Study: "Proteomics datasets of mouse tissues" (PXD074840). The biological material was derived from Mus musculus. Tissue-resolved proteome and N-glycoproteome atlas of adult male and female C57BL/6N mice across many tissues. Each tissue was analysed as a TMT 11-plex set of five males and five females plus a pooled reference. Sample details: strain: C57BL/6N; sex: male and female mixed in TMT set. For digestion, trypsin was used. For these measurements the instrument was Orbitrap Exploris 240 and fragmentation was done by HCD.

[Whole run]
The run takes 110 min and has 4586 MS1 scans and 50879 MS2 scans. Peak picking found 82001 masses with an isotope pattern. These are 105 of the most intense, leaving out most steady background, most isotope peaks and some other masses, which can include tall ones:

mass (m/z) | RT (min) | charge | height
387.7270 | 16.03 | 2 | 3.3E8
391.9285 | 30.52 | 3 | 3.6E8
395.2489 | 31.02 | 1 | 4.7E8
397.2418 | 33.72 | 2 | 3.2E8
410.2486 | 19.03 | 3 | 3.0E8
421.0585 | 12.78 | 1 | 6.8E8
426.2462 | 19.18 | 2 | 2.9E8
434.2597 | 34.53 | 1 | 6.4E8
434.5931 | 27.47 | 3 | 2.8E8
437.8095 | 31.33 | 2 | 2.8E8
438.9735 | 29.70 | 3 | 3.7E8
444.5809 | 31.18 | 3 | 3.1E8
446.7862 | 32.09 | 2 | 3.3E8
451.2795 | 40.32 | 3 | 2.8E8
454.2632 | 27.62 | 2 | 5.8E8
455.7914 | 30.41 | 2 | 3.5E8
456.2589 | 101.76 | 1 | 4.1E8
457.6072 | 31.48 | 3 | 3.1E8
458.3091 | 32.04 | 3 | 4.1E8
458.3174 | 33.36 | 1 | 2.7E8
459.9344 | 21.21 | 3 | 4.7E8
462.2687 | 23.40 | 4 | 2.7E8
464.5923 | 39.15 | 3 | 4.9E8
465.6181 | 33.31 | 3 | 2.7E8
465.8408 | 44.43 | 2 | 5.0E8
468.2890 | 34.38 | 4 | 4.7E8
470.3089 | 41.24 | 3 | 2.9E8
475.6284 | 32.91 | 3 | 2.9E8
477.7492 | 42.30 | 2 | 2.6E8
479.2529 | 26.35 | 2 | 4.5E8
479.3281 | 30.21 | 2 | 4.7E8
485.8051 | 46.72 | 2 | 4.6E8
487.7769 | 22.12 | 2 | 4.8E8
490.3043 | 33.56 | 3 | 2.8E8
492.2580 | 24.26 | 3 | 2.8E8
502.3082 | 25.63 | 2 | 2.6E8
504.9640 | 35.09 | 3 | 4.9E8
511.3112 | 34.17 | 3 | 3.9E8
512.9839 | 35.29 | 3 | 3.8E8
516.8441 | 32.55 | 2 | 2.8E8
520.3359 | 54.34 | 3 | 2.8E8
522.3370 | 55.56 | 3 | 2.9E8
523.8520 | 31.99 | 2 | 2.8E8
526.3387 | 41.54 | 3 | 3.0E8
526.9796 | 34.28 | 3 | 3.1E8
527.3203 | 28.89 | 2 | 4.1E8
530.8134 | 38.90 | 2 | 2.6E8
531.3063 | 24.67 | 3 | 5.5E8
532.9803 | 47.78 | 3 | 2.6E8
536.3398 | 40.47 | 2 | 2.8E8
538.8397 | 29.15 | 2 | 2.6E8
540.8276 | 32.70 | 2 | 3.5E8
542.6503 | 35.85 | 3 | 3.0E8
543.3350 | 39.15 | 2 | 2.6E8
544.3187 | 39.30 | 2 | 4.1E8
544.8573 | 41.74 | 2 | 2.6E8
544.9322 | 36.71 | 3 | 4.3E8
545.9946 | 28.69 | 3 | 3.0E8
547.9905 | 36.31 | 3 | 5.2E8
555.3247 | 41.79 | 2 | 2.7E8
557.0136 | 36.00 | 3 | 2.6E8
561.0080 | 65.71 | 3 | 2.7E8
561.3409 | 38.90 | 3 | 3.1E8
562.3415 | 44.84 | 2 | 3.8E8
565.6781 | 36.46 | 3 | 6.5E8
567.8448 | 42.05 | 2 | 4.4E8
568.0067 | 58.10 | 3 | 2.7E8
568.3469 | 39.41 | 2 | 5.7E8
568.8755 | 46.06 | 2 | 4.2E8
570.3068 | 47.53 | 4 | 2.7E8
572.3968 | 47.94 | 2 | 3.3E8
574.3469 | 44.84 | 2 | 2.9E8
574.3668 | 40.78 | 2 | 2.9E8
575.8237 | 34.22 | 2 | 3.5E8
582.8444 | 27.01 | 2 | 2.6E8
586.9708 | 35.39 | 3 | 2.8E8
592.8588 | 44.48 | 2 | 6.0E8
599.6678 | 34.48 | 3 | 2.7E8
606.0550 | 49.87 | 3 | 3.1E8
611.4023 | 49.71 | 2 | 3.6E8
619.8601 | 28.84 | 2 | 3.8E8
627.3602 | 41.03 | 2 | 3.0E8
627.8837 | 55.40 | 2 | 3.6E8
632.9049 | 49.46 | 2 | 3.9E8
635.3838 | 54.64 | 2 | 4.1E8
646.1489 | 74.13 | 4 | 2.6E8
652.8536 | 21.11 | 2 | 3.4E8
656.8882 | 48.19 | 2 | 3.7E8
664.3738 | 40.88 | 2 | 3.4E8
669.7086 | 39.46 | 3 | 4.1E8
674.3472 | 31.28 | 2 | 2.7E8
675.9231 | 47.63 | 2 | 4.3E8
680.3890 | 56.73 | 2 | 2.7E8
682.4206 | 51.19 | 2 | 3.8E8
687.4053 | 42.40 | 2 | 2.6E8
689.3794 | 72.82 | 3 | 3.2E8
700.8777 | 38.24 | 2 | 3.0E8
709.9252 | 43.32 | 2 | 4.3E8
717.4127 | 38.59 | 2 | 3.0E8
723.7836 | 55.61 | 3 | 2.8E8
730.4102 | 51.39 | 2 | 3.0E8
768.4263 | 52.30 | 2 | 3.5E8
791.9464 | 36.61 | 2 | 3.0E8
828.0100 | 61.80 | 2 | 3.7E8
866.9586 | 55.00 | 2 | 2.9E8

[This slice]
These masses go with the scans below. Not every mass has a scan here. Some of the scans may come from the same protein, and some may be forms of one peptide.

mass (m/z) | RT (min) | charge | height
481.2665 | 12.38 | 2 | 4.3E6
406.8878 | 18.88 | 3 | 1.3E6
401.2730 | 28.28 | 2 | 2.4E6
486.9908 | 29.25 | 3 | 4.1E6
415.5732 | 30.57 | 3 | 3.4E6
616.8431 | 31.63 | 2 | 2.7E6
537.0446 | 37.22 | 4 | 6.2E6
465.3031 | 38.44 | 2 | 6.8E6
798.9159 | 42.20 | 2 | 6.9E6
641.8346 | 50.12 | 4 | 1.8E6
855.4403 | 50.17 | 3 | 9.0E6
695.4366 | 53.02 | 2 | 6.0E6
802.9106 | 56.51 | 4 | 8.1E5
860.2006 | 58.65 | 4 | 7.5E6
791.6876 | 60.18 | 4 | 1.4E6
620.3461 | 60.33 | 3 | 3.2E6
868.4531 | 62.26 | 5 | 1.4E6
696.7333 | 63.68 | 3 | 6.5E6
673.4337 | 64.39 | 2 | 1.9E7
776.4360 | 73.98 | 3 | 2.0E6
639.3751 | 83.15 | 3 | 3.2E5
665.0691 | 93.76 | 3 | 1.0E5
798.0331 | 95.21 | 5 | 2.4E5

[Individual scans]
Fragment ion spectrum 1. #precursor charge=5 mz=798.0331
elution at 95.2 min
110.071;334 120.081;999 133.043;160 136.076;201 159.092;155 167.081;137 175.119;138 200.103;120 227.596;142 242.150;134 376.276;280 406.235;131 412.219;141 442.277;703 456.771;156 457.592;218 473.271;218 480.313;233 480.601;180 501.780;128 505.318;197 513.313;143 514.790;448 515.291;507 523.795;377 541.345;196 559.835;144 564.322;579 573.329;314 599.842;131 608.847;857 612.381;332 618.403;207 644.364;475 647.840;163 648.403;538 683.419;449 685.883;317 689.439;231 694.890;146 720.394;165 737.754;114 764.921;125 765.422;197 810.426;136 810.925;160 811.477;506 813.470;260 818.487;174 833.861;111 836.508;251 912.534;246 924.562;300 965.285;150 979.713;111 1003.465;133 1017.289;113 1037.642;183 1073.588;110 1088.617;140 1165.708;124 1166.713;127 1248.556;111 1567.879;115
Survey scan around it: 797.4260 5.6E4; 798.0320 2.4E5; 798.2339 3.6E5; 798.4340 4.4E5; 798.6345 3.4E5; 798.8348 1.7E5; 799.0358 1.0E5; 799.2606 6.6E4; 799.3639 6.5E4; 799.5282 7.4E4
Fragment assignments: 175.119: y1 | 442.277: y4 | 541.345: y5 | 612.381: y6 | 683.419: y7 | 811.477: y8 | 924.562: y9 | 1037.642: y10 | 1165.708: y11 | 1567.879: y15 | 480.313: b2 | 648.403: b4 | 473.271: b7^2+ | 523.795: b8^2+ | 573.329: b9^2+ | 608.847: b10^2+ | 644.364: b11^2+ | 694.890: b12^2+ | 810.426: b14^2+ | 514.790: b8-H2O^2+ | 564.322: b9-H2O^2+ | 599.842: b10-H2O^2+ | 685.883: b12-H2O^2+ | 200.103: internal QA | 242.150: internal QI | 412.219: internal PSVQ | 110.071: immonium H | 120.081: immonium F | 133.043: immonium C(cam) | 515.291: b8-H2O^2+ isotope | 810.925: b14^2+ isotope | 1166.713: y11 isotope
Potential peptides:
1) (tmt)-LHPAPEATVAATC(cam)AFPSVQAAVDSTVQILQAAVPVAR, 0.99
From: Probable D-lactate dehydrogenase, mitochondrial (Ldhd, Q7TNG8)

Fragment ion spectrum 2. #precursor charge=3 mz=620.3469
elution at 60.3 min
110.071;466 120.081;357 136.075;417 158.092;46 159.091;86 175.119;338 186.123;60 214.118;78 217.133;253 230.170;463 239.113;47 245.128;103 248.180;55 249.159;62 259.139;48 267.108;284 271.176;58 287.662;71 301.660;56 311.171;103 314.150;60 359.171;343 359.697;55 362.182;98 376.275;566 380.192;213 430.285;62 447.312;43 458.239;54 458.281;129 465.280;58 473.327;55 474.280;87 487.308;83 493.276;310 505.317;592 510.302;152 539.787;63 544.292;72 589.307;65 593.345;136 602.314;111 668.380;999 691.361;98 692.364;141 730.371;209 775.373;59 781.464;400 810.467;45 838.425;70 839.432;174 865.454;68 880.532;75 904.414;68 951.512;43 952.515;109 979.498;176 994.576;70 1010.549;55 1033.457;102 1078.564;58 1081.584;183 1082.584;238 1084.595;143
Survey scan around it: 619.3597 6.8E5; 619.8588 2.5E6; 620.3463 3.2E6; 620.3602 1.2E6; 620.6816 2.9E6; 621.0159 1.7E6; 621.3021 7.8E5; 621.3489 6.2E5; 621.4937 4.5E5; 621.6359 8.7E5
Fragment assignments: 376.275: y1 | 505.317: y2 | 668.380: y3 | 781.464: y4 | 880.532: y5 | 994.576: y6 | 267.108: b2 | 380.192: b3 | 493.276: b4 | 311.171: b5^2+ | 359.697: b6^2+ | 865.454: b7 | 979.498: b8 | 1078.564: b9 | 539.787: b9^2+ | 487.308: y2-H2O | 362.182: b3-H2O | 239.113: a2 | 465.280: a4 | 186.123: internal NV-CO | 214.118: internal NV | 217.133: internal PF-CO | 245.128: internal PF | 359.171: internal PFN | 458.239: internal PFNV | 110.071: immonium H | 120.081: immonium F | 136.075: immonium Y | 230.170: tag ion
Potential peptides:
1) HELLQPFNVLYEK(tmt), 0.99
From: Proliferation-associated protein 2G4 (Pa2g4, P50580)

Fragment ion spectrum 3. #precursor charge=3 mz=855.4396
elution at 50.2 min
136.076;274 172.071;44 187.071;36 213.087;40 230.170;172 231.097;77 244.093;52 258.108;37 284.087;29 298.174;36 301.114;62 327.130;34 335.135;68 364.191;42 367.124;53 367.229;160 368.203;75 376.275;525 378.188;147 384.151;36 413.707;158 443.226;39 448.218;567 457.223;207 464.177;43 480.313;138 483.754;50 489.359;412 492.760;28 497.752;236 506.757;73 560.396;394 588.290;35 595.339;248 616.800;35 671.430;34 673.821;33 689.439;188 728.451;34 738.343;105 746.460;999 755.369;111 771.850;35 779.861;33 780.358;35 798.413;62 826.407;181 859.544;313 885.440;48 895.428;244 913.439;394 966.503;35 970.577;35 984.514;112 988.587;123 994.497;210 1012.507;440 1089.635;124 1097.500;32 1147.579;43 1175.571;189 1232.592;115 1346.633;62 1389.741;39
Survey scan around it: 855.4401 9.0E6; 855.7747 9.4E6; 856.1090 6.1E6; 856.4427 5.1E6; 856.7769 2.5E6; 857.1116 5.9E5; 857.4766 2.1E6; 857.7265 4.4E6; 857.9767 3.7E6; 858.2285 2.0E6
Fragment assignments: 376.275: y1 | 489.359: y2 | 560.396: y3 | 689.439: y4 | 746.460: y5 | 859.544: y6 | 988.587: y7 | 1089.635: y8 | 1389.741: y11 | 367.229: b1 | 480.313: b2 | 595.339: b3 | 298.174: b3^2+ | 755.369: b4 | 378.188: b4^2+ | 826.407: b5 | 413.707: b5^2+ | 913.439: b6 | 457.223: b6^2+ | 1012.507: b7 | 506.757: b7^2+ | 1175.571: b8 | 588.290: b8^2+ | 1232.592: b9 | 616.800: b9^2+ | 1346.633: b10 | 673.821: b10^2+ | 738.343: b11^2+ | 671.430: y4-H2O | 728.451: y5-H2O | 970.577: y7-H2O | 895.428: b6-H2O | 448.218: b6-H2O^2+ | 994.497: b7-H2O | 497.752: b7-H2O^2+ | 779.861: b12-H2O^2+ | 780.358: b12-NH3^2+ | 798.413: a5 | 885.440: a6 | 984.514: a7 | 1147.579: a8 | 172.071: internal GN | 187.071: internal GE | 213.087: internal ET-H2O | 231.097: internal ET | 244.093: internal NE | 258.108: internal GEA | 301.114: internal GNE | 335.135: internal YGN | 464.177: internal YGNE | 136.076: immonium Y | 230.170: tag ion
Potential peptides:
1) (tmt)-HIDC(cam)ASVYGNETEIGEALK(tmt), 0.99
From: Aldo-keto reductase family 1 member A1 (Akr1a1, Q9JII6)

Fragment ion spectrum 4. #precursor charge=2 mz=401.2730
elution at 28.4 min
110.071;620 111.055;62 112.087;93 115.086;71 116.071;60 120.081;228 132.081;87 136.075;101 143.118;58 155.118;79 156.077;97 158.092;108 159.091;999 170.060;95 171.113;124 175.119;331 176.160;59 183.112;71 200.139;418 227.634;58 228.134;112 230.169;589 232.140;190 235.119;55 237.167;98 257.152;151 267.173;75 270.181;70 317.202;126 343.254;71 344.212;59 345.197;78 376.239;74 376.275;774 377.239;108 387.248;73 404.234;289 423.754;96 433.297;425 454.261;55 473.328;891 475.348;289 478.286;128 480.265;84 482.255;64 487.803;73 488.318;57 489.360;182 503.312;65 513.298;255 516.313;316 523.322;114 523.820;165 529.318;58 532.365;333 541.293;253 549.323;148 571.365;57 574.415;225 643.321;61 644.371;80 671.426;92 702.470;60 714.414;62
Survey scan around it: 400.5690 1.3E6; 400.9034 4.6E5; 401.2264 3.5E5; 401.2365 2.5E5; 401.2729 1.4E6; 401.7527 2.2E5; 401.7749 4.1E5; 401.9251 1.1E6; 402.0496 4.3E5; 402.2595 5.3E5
Fragment assignments: none made
Potential peptides: not identified

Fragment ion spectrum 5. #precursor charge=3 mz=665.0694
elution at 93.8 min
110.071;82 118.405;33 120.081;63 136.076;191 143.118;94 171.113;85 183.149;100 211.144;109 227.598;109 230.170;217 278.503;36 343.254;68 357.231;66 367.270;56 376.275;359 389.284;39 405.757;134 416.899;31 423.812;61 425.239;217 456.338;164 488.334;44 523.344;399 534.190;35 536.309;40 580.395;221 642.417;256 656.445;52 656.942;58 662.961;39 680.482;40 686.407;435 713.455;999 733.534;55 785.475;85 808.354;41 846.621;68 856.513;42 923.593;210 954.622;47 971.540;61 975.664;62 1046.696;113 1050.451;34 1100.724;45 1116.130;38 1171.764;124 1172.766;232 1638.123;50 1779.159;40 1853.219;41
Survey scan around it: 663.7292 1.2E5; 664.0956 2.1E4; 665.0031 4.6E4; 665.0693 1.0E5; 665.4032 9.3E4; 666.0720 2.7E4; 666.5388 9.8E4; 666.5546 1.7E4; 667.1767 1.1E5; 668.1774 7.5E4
Fragment assignments: 376.275: y1 | 523.344: y2 | 686.407: y3 | 785.475: y4 | 856.513: y5 | 971.540: y6 | 343.254: b1 | 456.338: b2 | 642.417: b3 | 713.455: b4 | 923.593: b6 | 143.118: internal AV-CO | 171.113: internal AV | 183.149: internal PL-CO | 211.144: internal PL | 425.239: internal PLVD | 120.081: immonium F | 136.076: immonium Y | 230.170: tag ion
Potential peptides:
1) (tmt)-LLWAPLVDAVYFK(tmt), 0.99
From: Acetyl-coenzyme A transporter 1 (Slc33a1, Q99J27)

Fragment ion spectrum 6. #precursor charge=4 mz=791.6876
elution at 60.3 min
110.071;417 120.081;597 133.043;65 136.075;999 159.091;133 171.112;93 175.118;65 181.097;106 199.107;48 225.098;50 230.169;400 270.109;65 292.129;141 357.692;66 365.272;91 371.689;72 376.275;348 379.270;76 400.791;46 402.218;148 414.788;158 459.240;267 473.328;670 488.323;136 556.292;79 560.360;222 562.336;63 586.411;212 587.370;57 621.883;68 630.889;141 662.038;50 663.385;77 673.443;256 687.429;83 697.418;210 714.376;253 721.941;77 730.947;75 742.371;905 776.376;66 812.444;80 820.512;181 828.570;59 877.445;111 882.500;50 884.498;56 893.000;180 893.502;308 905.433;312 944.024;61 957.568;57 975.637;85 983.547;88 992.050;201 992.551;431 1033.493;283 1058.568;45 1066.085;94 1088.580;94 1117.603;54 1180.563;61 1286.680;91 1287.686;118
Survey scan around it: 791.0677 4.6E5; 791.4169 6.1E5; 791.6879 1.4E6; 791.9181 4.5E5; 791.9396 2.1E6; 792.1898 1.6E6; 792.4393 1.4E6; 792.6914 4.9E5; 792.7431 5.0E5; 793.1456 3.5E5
Fragment assignments: 376.275: y1 | 586.411: y3 | 673.443: y4 | 820.512: y5 | 957.568: y6 | 1117.603: y7 | 379.270: b3^2+ | 828.570: b4 | 414.788: b4^2+ | 975.637: b5 | 488.323: b5^2+ | 587.370: b7^2+ | 630.889: b8^2+ | 687.429: b9^2+ | 730.947: b10^2+ | 621.883: b8-H2O^2+ | 721.941: b10-H2O^2+ | 110.071: immonium H | 120.081: immonium F | 133.043: immonium C(cam) | 230.169: tag ion
Potential peptides:
1) (tmt)-K(tmt)GIAFPTSISVNNC(cam)VC(cam)HFSPLK(tmt), 0.95
From: Proliferation-associated protein 2G4 (Pa2g4, P50580)
Probable second peptide in the scan: (tmt)-GDGPWYQFPTPEK(tmt)EFIDHSPK(tmt), charge 4, m/z 791.42; its peaks: 402.218: b2 | 459.240: b3 | 473.328: y2 | 556.292: b4 | 560.360: y3 | 697.418: y4 | 742.371: b5 | 812.444: y5 | 905.433: b6 | 1033.493: b7 | 1180.563: b8

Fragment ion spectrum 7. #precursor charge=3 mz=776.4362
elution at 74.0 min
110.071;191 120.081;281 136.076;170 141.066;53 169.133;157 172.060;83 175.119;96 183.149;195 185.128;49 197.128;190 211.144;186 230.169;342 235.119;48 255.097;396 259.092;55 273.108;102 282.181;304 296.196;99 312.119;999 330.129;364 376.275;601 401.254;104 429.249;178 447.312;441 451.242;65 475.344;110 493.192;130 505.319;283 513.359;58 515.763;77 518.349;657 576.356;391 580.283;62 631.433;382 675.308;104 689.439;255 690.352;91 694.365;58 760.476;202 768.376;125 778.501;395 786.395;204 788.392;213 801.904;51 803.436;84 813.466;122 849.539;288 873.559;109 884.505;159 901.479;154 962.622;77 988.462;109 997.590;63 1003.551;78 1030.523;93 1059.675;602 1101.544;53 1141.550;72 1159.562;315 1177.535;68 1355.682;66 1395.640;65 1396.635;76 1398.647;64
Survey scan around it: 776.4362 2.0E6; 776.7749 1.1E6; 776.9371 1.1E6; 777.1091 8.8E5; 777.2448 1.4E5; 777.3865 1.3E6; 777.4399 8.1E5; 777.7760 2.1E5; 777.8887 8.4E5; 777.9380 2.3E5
Fragment assignments: 376.275: y1 | 505.319: y2 | 576.356: y3 | 689.439: y4 | 760.476: y5 | 873.559: y6 | 235.119: b2 | 675.308: b6 | 788.392: b7 | 901.479: b8 | 451.242: b8^2+ | 1030.523: b9 | 515.763: b9^2+ | 1159.562: b10 | 580.283: b10^2+ | 1355.682: b12 | 1141.550: b10-H2O | 296.196: internal PVV | 110.071: immonium H | 230.169: tag ion
Potential peptides:
1) HPDEPVLLEEPVVLALAEK(tmt), 0.99
From: Aldo-keto reductase family 1 member A1 (Akr1a1, Q9JII6)

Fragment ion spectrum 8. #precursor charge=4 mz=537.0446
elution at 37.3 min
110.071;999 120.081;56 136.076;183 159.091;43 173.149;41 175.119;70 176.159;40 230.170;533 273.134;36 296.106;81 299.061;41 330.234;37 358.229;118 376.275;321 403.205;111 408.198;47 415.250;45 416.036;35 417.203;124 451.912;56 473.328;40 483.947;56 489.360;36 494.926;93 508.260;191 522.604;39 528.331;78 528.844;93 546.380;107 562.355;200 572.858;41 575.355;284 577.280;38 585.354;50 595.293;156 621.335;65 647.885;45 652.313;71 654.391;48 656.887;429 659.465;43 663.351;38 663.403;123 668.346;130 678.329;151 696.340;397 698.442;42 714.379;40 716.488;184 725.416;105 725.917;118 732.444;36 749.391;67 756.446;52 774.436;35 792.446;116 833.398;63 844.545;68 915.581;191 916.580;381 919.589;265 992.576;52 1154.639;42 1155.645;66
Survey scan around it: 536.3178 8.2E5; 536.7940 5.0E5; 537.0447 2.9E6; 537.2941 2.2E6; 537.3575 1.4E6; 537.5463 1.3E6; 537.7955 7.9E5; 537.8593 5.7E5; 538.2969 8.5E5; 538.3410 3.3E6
Fragment assignments: 376.275: y1 | 562.355: y2 | 663.403: y3 | 792.446: y4 | 575.355: y5^2+ | 656.887: y6^2+ | 725.416: y7^2+ | 483.947: y7^3+ | 508.260: b2 | 595.293: b3 | 696.340: b4 | 833.398: b5 | 417.203: b5^2+ | 451.912: b7^3+ | 494.926: b8^3+ | 774.436: y4-H2O | 647.885: y6-H2O^2+ | 577.280: b3-H2O | 678.329: b4-H2O | 408.198: b5-H2O^2+ | 668.346: a4 | 110.071: immonium H | 136.076: immonium Y | 159.091: immonium W | 230.170: tag ion | 725.917: y7^2+ isotope
Potential peptides:
1) (tmt)-YDSTHYK(tmt)ETWK(tmt), 0.99
From: Aldo-keto reductase family 1 member A1 (Akr1a1, Q9JII6)

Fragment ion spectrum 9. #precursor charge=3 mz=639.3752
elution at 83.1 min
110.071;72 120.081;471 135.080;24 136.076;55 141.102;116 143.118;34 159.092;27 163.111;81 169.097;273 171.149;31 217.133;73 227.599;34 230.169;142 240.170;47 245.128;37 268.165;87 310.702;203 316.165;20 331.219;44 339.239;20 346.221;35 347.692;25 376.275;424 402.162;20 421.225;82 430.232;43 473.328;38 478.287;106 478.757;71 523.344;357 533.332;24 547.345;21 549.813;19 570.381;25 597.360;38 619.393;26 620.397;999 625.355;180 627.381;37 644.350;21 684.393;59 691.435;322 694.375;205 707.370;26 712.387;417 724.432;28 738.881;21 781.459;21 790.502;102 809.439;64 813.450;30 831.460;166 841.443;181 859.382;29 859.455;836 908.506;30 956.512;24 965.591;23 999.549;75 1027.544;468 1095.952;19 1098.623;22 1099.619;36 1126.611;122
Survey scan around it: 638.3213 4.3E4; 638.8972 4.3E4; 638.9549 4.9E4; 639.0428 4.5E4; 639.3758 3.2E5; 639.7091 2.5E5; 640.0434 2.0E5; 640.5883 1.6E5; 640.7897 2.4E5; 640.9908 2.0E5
Fragment assignments: 376.275: y1 | 523.344: y2 | 620.397: y3 | 310.702: y3^2+ | 691.435: y4 | 346.221: y4^2+ | 790.502: y5 | 331.219: b1 | 478.287: b2 | 625.355: b3 | 712.387: b4 | 859.455: b5 | 956.512: b6 | 1027.544: b7 | 1126.611: b8 | 694.375: b4-H2O | 841.443: b5-H2O | 597.360: a3 | 684.393: a4 | 831.460: a5 | 999.549: a7 | 1098.623: a8 | 141.102: internal PA-CO | 169.097: internal PA | 217.133: internal FP-CO | 245.128: internal FP | 268.165: internal PAV | 316.165: internal FPA | 120.081: immonium F | 230.169: tag ion
Potential peptides:
1) (tmt)-TFFSFPAVVAPFK(tmt), 0.99
From: Glycine--tRNA ligase (Gars1, Q9CZD3)
Probable second peptide in the scan: (tmt)-AFVFDVLHEGC(cam)LITPPELLR, charge 4, m/z 639.60; its peaks: 547.345: b3 | 627.381: y5 | 724.432: y6 | 809.439: b5 | 908.506: b6

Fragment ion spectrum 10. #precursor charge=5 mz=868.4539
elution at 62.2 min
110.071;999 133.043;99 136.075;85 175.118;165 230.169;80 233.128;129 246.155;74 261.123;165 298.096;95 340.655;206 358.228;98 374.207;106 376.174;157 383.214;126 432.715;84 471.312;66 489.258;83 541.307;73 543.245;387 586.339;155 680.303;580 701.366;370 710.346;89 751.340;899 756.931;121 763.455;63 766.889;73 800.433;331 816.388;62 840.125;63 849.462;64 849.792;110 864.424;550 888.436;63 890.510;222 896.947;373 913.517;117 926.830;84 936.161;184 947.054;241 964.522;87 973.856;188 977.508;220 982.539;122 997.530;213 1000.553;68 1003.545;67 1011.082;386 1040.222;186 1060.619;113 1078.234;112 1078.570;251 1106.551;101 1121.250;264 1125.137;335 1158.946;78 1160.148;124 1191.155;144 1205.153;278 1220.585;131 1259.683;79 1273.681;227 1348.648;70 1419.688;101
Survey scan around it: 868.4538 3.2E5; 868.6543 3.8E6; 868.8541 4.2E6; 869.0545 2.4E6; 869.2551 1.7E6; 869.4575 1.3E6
Fragment assignments: 175.118: y1 | 246.155: y2 | 383.214: y3 | 543.245: y4 | 680.303: y5 | 340.655: y5^2+ | 751.340: y6 | 376.174: y6^2+ | 864.424: y7 | 432.715: y7^2+ | 977.508: y8 | 489.258: y8^2+ | 1106.551: y9 | 1220.585: y10 | 1348.648: y11 | 1419.688: y12 | 710.346: y12^2+ | 766.889: y13^2+ | 896.947: y15^2+ | 358.228: b1 | 471.312: b2 | 586.339: b3 | 701.366: b4 | 800.433: b5 | 913.517: b6 | 1000.553: b7 | 756.931: b12^2+ | 890.510: b15^2+ | 947.054: b16^2+ | 1011.082: b17^2+ | 1060.619: b18^2+ | 1125.137: b19^2+ | 1205.153: b20^2+ | 1273.681: b21^2+ | 849.462: b21^3+ | 936.161: b23^3+ | 973.856: b24^3+ | 997.530: b25^3+ | 1040.222: b26^3+ | 1078.234: b27^3+ | 1121.250: b28^3+ | 1158.946: b29^3+ | 888.436: y15-NH3^2+ | 982.539: b7-H2O | 233.128: internal PY-CO | 261.123: internal PY | 298.096: internal C(cam)H | 374.207: internal PYL | 110.071: immonium H | 133.043: immonium C(cam) | 136.075: immonium Y | 230.169: tag ion | 849.792: b21^3+ isotope | 1078.570: b27^3+ isotope
Potential peptides:
1) (tmt)-QIDDVLSVASVRPAVLQVEC(cam)HPYLAQNELIAHC(cam)HAR, 0.99
From: Aldo-keto reductase family 1 member A1 (Akr1a1, Q9JII6)

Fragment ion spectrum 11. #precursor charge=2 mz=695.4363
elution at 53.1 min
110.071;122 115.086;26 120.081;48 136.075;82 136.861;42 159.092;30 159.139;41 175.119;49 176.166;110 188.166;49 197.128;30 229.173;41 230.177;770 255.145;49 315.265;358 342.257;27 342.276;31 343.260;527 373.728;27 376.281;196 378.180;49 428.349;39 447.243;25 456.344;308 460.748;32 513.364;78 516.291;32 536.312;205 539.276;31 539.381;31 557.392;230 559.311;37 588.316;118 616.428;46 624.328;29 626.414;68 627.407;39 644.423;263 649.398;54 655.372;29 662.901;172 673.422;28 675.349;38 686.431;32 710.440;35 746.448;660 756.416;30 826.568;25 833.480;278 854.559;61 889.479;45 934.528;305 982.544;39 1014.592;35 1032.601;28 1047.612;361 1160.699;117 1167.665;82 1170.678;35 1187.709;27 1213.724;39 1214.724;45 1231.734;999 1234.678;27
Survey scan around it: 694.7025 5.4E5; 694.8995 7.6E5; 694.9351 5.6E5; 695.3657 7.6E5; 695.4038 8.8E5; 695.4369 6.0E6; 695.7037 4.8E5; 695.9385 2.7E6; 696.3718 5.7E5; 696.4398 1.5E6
Fragment assignments: 376.281: y1 | 536.312: y2 | 649.398: y3 | 746.448: y4 | 373.728: y4^2+ | 833.480: y5 | 934.528: y6 | 1047.612: y7 | 343.260: b1 | 456.344: b2 | 557.392: b3 | 644.423: b4 | 854.559: b6 | 1014.592: b7 | 539.381: b3-H2O | 626.414: b4-H2O | 315.265: a1 | 428.349: a2 | 616.428: a4 | 826.568: a6 | 686.431: p-H2O^2+
Potential peptides:
1) (tmt)-ILTSPLC(cam)K(tmt), 0.90
From: Uteroglobin (Scgb1a1, Q06318)

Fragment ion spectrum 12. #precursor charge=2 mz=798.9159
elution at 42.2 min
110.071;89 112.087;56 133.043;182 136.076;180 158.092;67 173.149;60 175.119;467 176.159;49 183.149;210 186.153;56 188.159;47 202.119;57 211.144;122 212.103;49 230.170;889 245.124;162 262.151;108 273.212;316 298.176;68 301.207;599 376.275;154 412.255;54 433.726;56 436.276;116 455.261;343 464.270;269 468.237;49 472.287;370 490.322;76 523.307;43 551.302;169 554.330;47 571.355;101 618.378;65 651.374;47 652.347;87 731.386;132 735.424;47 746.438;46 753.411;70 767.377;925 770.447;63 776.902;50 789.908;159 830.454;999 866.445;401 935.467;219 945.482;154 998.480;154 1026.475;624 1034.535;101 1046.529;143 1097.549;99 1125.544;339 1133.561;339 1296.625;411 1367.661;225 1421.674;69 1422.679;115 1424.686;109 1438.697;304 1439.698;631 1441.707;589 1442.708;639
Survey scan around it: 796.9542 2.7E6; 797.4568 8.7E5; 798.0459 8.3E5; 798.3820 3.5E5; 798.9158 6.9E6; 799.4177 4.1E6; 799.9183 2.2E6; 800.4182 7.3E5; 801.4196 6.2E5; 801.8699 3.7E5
Fragment assignments: 175.119: y1 | 262.151: y2 | 472.287: y4 | 571.355: y5 | 731.386: y6 | 830.454: y7 | 945.482: y8 | 1046.529: y9 | 1133.561: y10 | 1296.625: y11 | 301.207: b1 | 464.270: b2 | 551.302: b3 | 652.347: b4 | 767.377: b5 | 866.445: b6 | 1026.475: b7 | 1125.544: b8 | 158.092: y1-NH3 | 245.124: y2-NH3 | 455.261: y4-NH3 | 554.330: y5-NH3 | 273.212: a1 | 436.276: a2 | 523.307: a3 | 998.480: a7 | 1097.549: a8 | 789.908: p-H2O^2+ | 183.149: internal PI-CO | 211.144: internal PI | 298.176: internal PIS | 112.087: immonium R-NH3 | 133.043: immonium C(cam) | 136.076: immonium Y | 230.170: tag ion
Potential peptides:
1) (tmt)-AYSTDVC(cam)VPISR, 0.99
From: Probable D-lactate dehydrogenase, mitochondrial (Ldhd, Q7TNG8)

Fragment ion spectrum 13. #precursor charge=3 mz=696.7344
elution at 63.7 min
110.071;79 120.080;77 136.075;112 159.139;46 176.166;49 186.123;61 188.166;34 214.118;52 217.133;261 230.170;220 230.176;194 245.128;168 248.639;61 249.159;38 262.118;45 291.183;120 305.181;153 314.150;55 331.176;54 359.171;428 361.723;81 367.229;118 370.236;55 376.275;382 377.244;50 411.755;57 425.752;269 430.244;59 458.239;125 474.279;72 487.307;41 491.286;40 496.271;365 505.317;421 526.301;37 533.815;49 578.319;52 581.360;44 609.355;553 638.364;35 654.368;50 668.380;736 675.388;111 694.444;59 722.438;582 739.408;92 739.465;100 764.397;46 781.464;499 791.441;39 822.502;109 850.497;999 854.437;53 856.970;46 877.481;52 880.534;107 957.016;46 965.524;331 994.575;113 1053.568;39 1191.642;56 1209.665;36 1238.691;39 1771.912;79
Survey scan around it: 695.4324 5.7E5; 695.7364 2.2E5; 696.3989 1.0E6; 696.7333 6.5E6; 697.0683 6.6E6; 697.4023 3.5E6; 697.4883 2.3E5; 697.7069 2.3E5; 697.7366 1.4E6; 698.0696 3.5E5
Relative to scan 2, this peptide measures about 229.16 Da heavier. Shared peaks include that scan's y1, y2, y3, y4, y5 and y6. Shifted by that mass, divided by the ion's charge: scan 2's b2 to 496.271, b3 to 609.355, b4 to 722.438, b5^2+ to 425.752, b6^2+ to 474.279.
Fragment assignments: 376.275: y1 | 505.317: y2 | 668.380: y3 | 781.464: y4 | 880.534: y5 | 994.575: y6 | 1238.691: y8 | 367.229: b1 | 496.271: b2 | 248.639: b2^2+ | 609.355: b3 | 305.181: b3^2+ | 722.438: b4 | 361.723: b4^2+ | 850.497: b5 | 425.752: b5^2+ | 474.279: b6^2+ | 654.368: b9^2+ | 856.970: b12^2+ | 487.307: y2-H2O | 1191.642: b8-NH3 | 581.360: a3 | 694.444: a4 | 822.502: a5 | 186.123: internal NV-CO | 214.118: internal NV | 217.133: internal PF-CO | 245.128: internal PF | 262.118: internal FN | 359.171: internal PFN | 458.239: internal PFNV | 110.071: immonium H | 120.080: immonium F | 136.075: immonium Y | 230.170: tag ion
Potential peptides:
1) (tmt)-HELLQPFNVLYEK(tmt), 0.99
From: Proliferation-associated protein 2G4 (Pa2g4, P50580)

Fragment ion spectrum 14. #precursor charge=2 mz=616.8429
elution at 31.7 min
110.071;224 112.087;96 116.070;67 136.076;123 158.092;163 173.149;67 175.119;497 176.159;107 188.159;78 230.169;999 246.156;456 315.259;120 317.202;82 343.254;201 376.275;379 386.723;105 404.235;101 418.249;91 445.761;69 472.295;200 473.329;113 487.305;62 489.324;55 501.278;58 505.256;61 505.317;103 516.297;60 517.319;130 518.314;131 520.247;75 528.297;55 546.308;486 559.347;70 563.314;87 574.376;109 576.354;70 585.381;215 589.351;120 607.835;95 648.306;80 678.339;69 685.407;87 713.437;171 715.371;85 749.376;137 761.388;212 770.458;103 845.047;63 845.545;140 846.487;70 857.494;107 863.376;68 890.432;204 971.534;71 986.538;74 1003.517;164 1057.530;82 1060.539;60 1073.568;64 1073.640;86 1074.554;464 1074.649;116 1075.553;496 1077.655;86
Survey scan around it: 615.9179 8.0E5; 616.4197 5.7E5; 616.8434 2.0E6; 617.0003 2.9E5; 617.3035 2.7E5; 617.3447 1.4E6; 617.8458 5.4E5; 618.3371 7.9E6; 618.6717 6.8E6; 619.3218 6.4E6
Fragment assignments: 175.119: y1 | 520.247: y5 | 648.306: y6 | 761.388: y7 | 890.432: y8 | 343.254: b1 | 472.295: b2 | 585.381: b3 | 713.437: b4 | 770.458: b5 | 857.494: b6 | 971.534: b7 | 158.092: y1-NH3 | 315.259: a1 | 607.835: p-H2O^2+ | 112.087: immonium R-NH3 | 230.169: tag ion
Potential peptides:
1) (tmt)-LELQGSNSR, 0.99
From: Nucleolin (Ncl, P09405)

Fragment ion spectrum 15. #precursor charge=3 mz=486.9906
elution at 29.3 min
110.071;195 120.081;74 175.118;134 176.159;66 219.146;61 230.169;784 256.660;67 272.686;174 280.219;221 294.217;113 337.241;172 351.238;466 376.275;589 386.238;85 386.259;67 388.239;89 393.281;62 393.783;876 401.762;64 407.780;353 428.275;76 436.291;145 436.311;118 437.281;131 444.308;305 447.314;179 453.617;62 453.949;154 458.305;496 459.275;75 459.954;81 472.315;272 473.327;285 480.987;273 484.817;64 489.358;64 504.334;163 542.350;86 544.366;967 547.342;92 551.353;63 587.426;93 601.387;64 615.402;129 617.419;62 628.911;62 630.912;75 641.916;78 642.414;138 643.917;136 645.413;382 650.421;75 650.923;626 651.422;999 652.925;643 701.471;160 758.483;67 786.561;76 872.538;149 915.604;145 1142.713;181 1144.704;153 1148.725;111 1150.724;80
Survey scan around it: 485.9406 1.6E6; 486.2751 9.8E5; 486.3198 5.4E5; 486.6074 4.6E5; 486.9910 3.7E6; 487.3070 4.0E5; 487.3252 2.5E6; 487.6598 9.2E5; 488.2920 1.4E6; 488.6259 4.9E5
Fragment assignments: 376.275: y1 | 447.314: y2 | 544.366: y3 | 272.686: y3^2+ | 645.413: y4 | 872.538: y6 | 587.426: b1 | 294.217: b1^2+ | 701.471: b2 | 351.238: b2^2+ | 407.780: b3^2+ | 915.604: b4 | 458.305: b4^2+ | 542.350: b6^2+ | 786.561: a3 | 480.987: p-H2O^3+ | 230.169: tag ion
Potential peptides:
1) (tmt)-K(tmt)NITPAK(tmt), 0.99
From: Nucleolin (Ncl, P09405)

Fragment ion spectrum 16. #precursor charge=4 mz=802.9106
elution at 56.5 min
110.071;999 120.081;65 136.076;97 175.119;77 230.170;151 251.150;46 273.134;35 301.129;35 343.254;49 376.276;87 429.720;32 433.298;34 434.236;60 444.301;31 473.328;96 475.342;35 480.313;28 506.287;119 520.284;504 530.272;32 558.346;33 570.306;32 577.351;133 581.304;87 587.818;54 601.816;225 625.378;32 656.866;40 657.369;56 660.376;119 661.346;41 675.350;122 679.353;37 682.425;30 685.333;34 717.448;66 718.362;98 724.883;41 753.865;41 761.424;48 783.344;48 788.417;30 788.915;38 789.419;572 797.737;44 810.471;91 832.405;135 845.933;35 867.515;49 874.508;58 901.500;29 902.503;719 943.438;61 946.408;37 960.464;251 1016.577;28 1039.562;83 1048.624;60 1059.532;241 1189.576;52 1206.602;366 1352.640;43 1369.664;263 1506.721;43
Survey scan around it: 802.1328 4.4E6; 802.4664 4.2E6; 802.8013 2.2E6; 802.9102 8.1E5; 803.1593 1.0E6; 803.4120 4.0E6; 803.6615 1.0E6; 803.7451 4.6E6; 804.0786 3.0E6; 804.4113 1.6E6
Fragment assignments: 376.276: y1 | 433.298: y2 | 577.351: y4 | 625.378: y8^2+ | 810.471: y12^2+ | 251.150: b2 | 783.344: b7 | 946.408: b8 | 110.071: immonium H | 136.076: immonium Y | 230.170: tag ion
Potential peptides:
1) HIDC(cam)ASVYGNETEIGEALK(tmt)ESVGSGK(tmt), 0.90
From: Aldo-keto reductase family 1 member A1 (Akr1a1, Q9JII6)

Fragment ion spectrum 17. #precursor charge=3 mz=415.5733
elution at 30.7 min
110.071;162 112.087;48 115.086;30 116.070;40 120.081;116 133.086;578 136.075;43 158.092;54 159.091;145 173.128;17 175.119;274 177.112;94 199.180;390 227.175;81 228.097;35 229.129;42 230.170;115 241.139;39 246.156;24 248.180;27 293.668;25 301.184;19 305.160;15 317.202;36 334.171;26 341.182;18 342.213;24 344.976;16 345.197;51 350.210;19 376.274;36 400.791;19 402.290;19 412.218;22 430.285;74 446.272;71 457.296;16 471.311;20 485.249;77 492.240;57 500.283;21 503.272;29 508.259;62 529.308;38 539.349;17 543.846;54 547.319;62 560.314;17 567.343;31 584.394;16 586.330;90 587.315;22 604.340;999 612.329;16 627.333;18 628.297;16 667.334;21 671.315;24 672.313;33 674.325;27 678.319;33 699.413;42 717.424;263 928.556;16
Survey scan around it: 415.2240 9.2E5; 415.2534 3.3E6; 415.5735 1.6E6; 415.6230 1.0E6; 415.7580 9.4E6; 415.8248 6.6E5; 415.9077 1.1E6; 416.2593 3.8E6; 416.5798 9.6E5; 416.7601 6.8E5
Fragment assignments: 175.119: y1 | 246.156: y2 | 503.272: y4 | 500.283: b6^2+ | 158.092: y1-NH3 | 229.129: y2-NH3 | 612.329: b3-NH3 | 112.087: immonium R-NH3 | 159.091: immonium W | 230.170: tag ion
Potential peptides:
1) (tmt)-RNELWAAR, 0.90
From: Probable D-lactate dehydrogenase, mitochondrial (Ldhd, Q7TNG8)

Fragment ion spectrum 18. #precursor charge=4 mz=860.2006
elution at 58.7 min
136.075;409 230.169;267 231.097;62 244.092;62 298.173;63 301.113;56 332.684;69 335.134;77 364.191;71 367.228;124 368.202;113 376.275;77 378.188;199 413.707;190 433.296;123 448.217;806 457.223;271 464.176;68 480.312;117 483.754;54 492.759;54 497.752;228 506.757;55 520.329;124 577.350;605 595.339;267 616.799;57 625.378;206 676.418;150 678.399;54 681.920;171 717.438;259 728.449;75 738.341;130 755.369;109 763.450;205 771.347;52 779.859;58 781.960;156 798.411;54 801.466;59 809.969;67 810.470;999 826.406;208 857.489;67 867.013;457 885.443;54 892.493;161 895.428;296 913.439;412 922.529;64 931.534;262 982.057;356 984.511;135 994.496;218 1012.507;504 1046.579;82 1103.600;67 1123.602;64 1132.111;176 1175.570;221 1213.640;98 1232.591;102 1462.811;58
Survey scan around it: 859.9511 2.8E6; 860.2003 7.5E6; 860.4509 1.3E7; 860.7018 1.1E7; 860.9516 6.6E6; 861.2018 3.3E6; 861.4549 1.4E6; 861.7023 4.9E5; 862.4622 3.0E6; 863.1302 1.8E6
Against scan 16, this peptide measures about 229.16 Da heavier. The peaks in common include scan 16's y1, y2, y4, y8^2+ and y12^2+. Shifted by that mass: that scan's b2 to 480.312, b7 to 1012.507, b8 to 1175.570.
Fragment assignments: 376.275: y1 | 433.296: y2 | 520.329: y3 | 577.350: y4 | 676.418: y5 | 763.450: y6 | 892.493: y7 | 625.378: y8^2+ | 681.920: y9^2+ | 717.438: y10^2+ | 781.960: y11^2+ | 810.470: y12^2+ | 867.013: y13^2+ | 931.534: y14^2+ | 982.057: y15^2+ | 1046.579: y16^2+ | 1103.600: y17^2+ | 1132.111: y18^2+ | 1213.640: y19^2+ | 367.228: b1 | 480.312: b2 | 595.339: b3 | 298.173: b3^2+ | 755.369: b4 | 378.188: b4^2+ | 826.406: b5 | 413.707: b5^2+ | 913.439: b6 | 457.223: b6^2+ | 1012.507: b7 | 506.757: b7^2+ | 1175.570: b8 | 1232.591: b9 | 616.799: b9^2+ | 738.341: b11^2+ | 801.466: y12-H2O^2+ | 922.529: y14-H2O^2+ | 1123.602: y18-NH3^2+ | 895.428: b6-H2O | 448.217: b6-H2O^2+ | 994.496: b7-H2O | 497.752: b7-H2O^2+ | 779.859: b12-H2O^2+ | 798.411: a5 | 885.443: a6 | 984.511: a7 | 231.097: internal ET | 244.092: internal NE | 301.113: internal GNE | 335.134: internal YGN | 464.176: internal YGNE | 136.075: immonium Y | 230.169: tag ion
Potential peptides:
1) (tmt)-HIDC(cam)ASVYGNETEIGEALK(tmt)ESVGSGK(tmt), 0.99
From: Aldo-keto reductase family 1 member A1 (Akr1a1, Q9JII6)

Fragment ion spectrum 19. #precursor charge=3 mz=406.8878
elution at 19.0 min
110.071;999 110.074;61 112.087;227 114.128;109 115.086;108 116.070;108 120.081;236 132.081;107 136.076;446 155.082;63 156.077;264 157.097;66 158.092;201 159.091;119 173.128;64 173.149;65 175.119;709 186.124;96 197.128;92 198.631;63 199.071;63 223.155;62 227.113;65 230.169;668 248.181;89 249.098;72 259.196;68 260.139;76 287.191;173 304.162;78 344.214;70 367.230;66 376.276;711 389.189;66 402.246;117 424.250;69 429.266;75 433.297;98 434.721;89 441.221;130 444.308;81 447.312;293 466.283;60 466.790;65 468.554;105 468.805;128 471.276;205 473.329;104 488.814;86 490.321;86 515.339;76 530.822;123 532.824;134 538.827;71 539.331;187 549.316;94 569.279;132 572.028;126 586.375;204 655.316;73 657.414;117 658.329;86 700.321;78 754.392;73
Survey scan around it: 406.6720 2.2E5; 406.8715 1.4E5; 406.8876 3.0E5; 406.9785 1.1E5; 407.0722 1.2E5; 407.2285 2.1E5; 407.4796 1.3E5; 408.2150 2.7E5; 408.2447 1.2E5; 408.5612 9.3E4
Fragment assignments: none made
Potential peptides: unknown

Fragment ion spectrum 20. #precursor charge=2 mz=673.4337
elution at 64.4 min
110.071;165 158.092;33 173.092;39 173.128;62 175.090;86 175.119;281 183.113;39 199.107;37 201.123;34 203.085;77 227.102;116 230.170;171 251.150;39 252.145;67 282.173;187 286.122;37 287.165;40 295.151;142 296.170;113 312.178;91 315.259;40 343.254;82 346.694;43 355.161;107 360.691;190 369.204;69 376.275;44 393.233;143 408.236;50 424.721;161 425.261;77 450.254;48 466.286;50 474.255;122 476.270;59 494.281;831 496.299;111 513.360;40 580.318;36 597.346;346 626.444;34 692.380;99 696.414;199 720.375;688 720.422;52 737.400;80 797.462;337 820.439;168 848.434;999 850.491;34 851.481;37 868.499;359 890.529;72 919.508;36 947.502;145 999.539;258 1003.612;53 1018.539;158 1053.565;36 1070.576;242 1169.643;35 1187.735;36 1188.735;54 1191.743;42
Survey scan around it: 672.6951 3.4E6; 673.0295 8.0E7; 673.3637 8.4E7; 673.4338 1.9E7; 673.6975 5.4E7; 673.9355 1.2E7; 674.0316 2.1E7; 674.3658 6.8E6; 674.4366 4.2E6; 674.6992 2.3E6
Fragment assignments: 376.275: y1 | 720.422: y4 | 890.529: y6 | 1003.612: y7 | 343.254: b1 | 513.360: b3 | 626.444: b4 | 315.259: a1 | 230.170: tag ion
Potential peptides:
1) (tmt)-LIGLGTWK(tmt), 0.65
From: Aldo-keto reductase family 1 member A1 (Akr1a1, Q9JII6), if the peptide is right

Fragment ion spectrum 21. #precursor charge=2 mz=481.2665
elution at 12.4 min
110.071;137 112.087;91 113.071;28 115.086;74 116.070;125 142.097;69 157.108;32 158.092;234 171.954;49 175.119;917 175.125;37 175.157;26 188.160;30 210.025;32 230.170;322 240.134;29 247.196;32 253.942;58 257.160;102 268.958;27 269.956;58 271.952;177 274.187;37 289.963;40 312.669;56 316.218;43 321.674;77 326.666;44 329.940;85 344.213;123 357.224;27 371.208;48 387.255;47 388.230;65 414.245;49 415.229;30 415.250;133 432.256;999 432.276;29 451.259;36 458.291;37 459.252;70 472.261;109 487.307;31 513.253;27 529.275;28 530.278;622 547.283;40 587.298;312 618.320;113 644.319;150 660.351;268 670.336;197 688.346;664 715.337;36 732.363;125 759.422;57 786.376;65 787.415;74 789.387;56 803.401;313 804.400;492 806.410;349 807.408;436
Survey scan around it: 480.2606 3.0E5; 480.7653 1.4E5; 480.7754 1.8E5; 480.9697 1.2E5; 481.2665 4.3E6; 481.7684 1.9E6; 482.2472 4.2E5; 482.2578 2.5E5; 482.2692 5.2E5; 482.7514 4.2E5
Fragment assignments: 175.119: y1 | 274.187: y2 | 432.256: y4 | 547.283: y5 | 618.320: y6 | 344.213: b1 | 415.250: b2 | 530.278: b3 | 587.298: b4 | 688.346: b5 | 787.415: b6 | 157.108: y1-H2O | 158.092: y1-NH3 | 257.160: y2-NH3 | 357.224: y3-H2O | 414.245: y4-H2O | 415.229: y4-NH3 | 529.275: y5-H2O | 513.253: b3-NH3 | 670.336: b5-H2O | 316.218: a1 | 387.255: a2 | 660.351: a5 | 759.422: a6 | 472.261: p-H2O^2+ | 112.087: immonium R-NH3 | 230.170: tag ion
Potential peptides:
1) (tmt)-NADGTVR, 0.99
From: Aldo-keto reductase family 1 member A1 (Akr1a1, Q9JII6)

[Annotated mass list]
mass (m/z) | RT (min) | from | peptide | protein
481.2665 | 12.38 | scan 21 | (tmt)-NADGTVR | Akr1a1
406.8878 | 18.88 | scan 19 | unlabelled | -
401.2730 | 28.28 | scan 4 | unlabelled | -
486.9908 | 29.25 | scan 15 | (tmt)-K(tmt)NITPAK(tmt) | Ncl
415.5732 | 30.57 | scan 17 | (tmt)-RNELWAAR | Ldhd
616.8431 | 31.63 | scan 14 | (tmt)-LELQGSNSR | Ncl
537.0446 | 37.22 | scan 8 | (tmt)-YDSTHYK(tmt)ETWK(tmt) | Akr1a1
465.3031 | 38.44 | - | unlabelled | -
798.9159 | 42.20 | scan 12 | (tmt)-AYSTDVC(cam)VPISR | Ldhd
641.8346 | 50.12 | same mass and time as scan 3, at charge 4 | (tmt)-HIDC(cam)ASVYGNETEIGEALK(tmt) | Akr1a1
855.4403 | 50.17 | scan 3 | (tmt)-HIDC(cam)ASVYGNETEIGEALK(tmt) | Akr1a1
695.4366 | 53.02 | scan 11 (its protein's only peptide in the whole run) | (tmt)-ILTSPLC(cam)K(tmt) | Scgb1a1 (rests on one peptide)
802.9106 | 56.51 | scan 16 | HIDC(cam)ASVYGNETEIGEALK(tmt)ESVGSGK(tmt) | Akr1a1
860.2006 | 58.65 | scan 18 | (tmt)-HIDC(cam)ASVYGNETEIGEALK(tmt)ESVGSGK(tmt) | Akr1a1
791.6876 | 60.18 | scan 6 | (tmt)-K(tmt)GIAFPTSISVNNC(cam)VC(cam)HFSPLK(tmt) | Pa2g4
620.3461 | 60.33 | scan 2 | HELLQPFNVLYEK(tmt) | Pa2g4
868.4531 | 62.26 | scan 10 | (tmt)-QIDDVLSVASVRPAVLQVEC(cam)HPYLAQNELIAHC(cam)HAR | Akr1a1
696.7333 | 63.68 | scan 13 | (tmt)-HELLQPFNVLYEK(tmt) | Pa2g4
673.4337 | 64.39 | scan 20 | (tmt)-LIGLGTWK(tmt) (uncertain) | Akr1a1, if the peptide is right
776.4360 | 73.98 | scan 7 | HPDEPVLLEEPVVLALAEK(tmt) | Akr1a1
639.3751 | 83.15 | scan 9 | (tmt)-TFFSFPAVVAPFK(tmt) | Gars1
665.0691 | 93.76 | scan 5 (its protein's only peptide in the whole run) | (tmt)-LLWAPLVDAVYFK(tmt) | Slc33a1 (rests on one peptide)
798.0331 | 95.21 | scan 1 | (tmt)-LHPAPEATVAATC(cam)AFPSVQAAVDSTVQILQAAVPVAR | Ldhd

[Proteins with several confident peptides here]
- Scans 1, 12 and 17: 3 peptides of Probable D-lactate dehydrogenase, mitochondrial (Ldhd, Q7TNG8). These scans cover residues 239-275, 340-347 and 363-374 of its 484 residues.
- Scans 2, 6 and 13: 2 peptides of Proliferation-associated protein 2G4 (Pa2g4, P50580). These scans cover residues 72-93 and 299-311 of its 394 residues.
- Scans 3, 7, 8, 10, 16, 18 and 21: 6 peptides of Aldo-keto reductase family 1 member A1 (Akr1a1, Q9JII6). These scans cover residues 43-68, 128-145, 168-203 and 222-240 of its 325 residues. Scan 20 may belong here too.
- Scans 14 and 15: 2 peptides of Nucleolin (Ncl, P09405). These scans cover residues 96-102 and 556-564 of its 707 residues.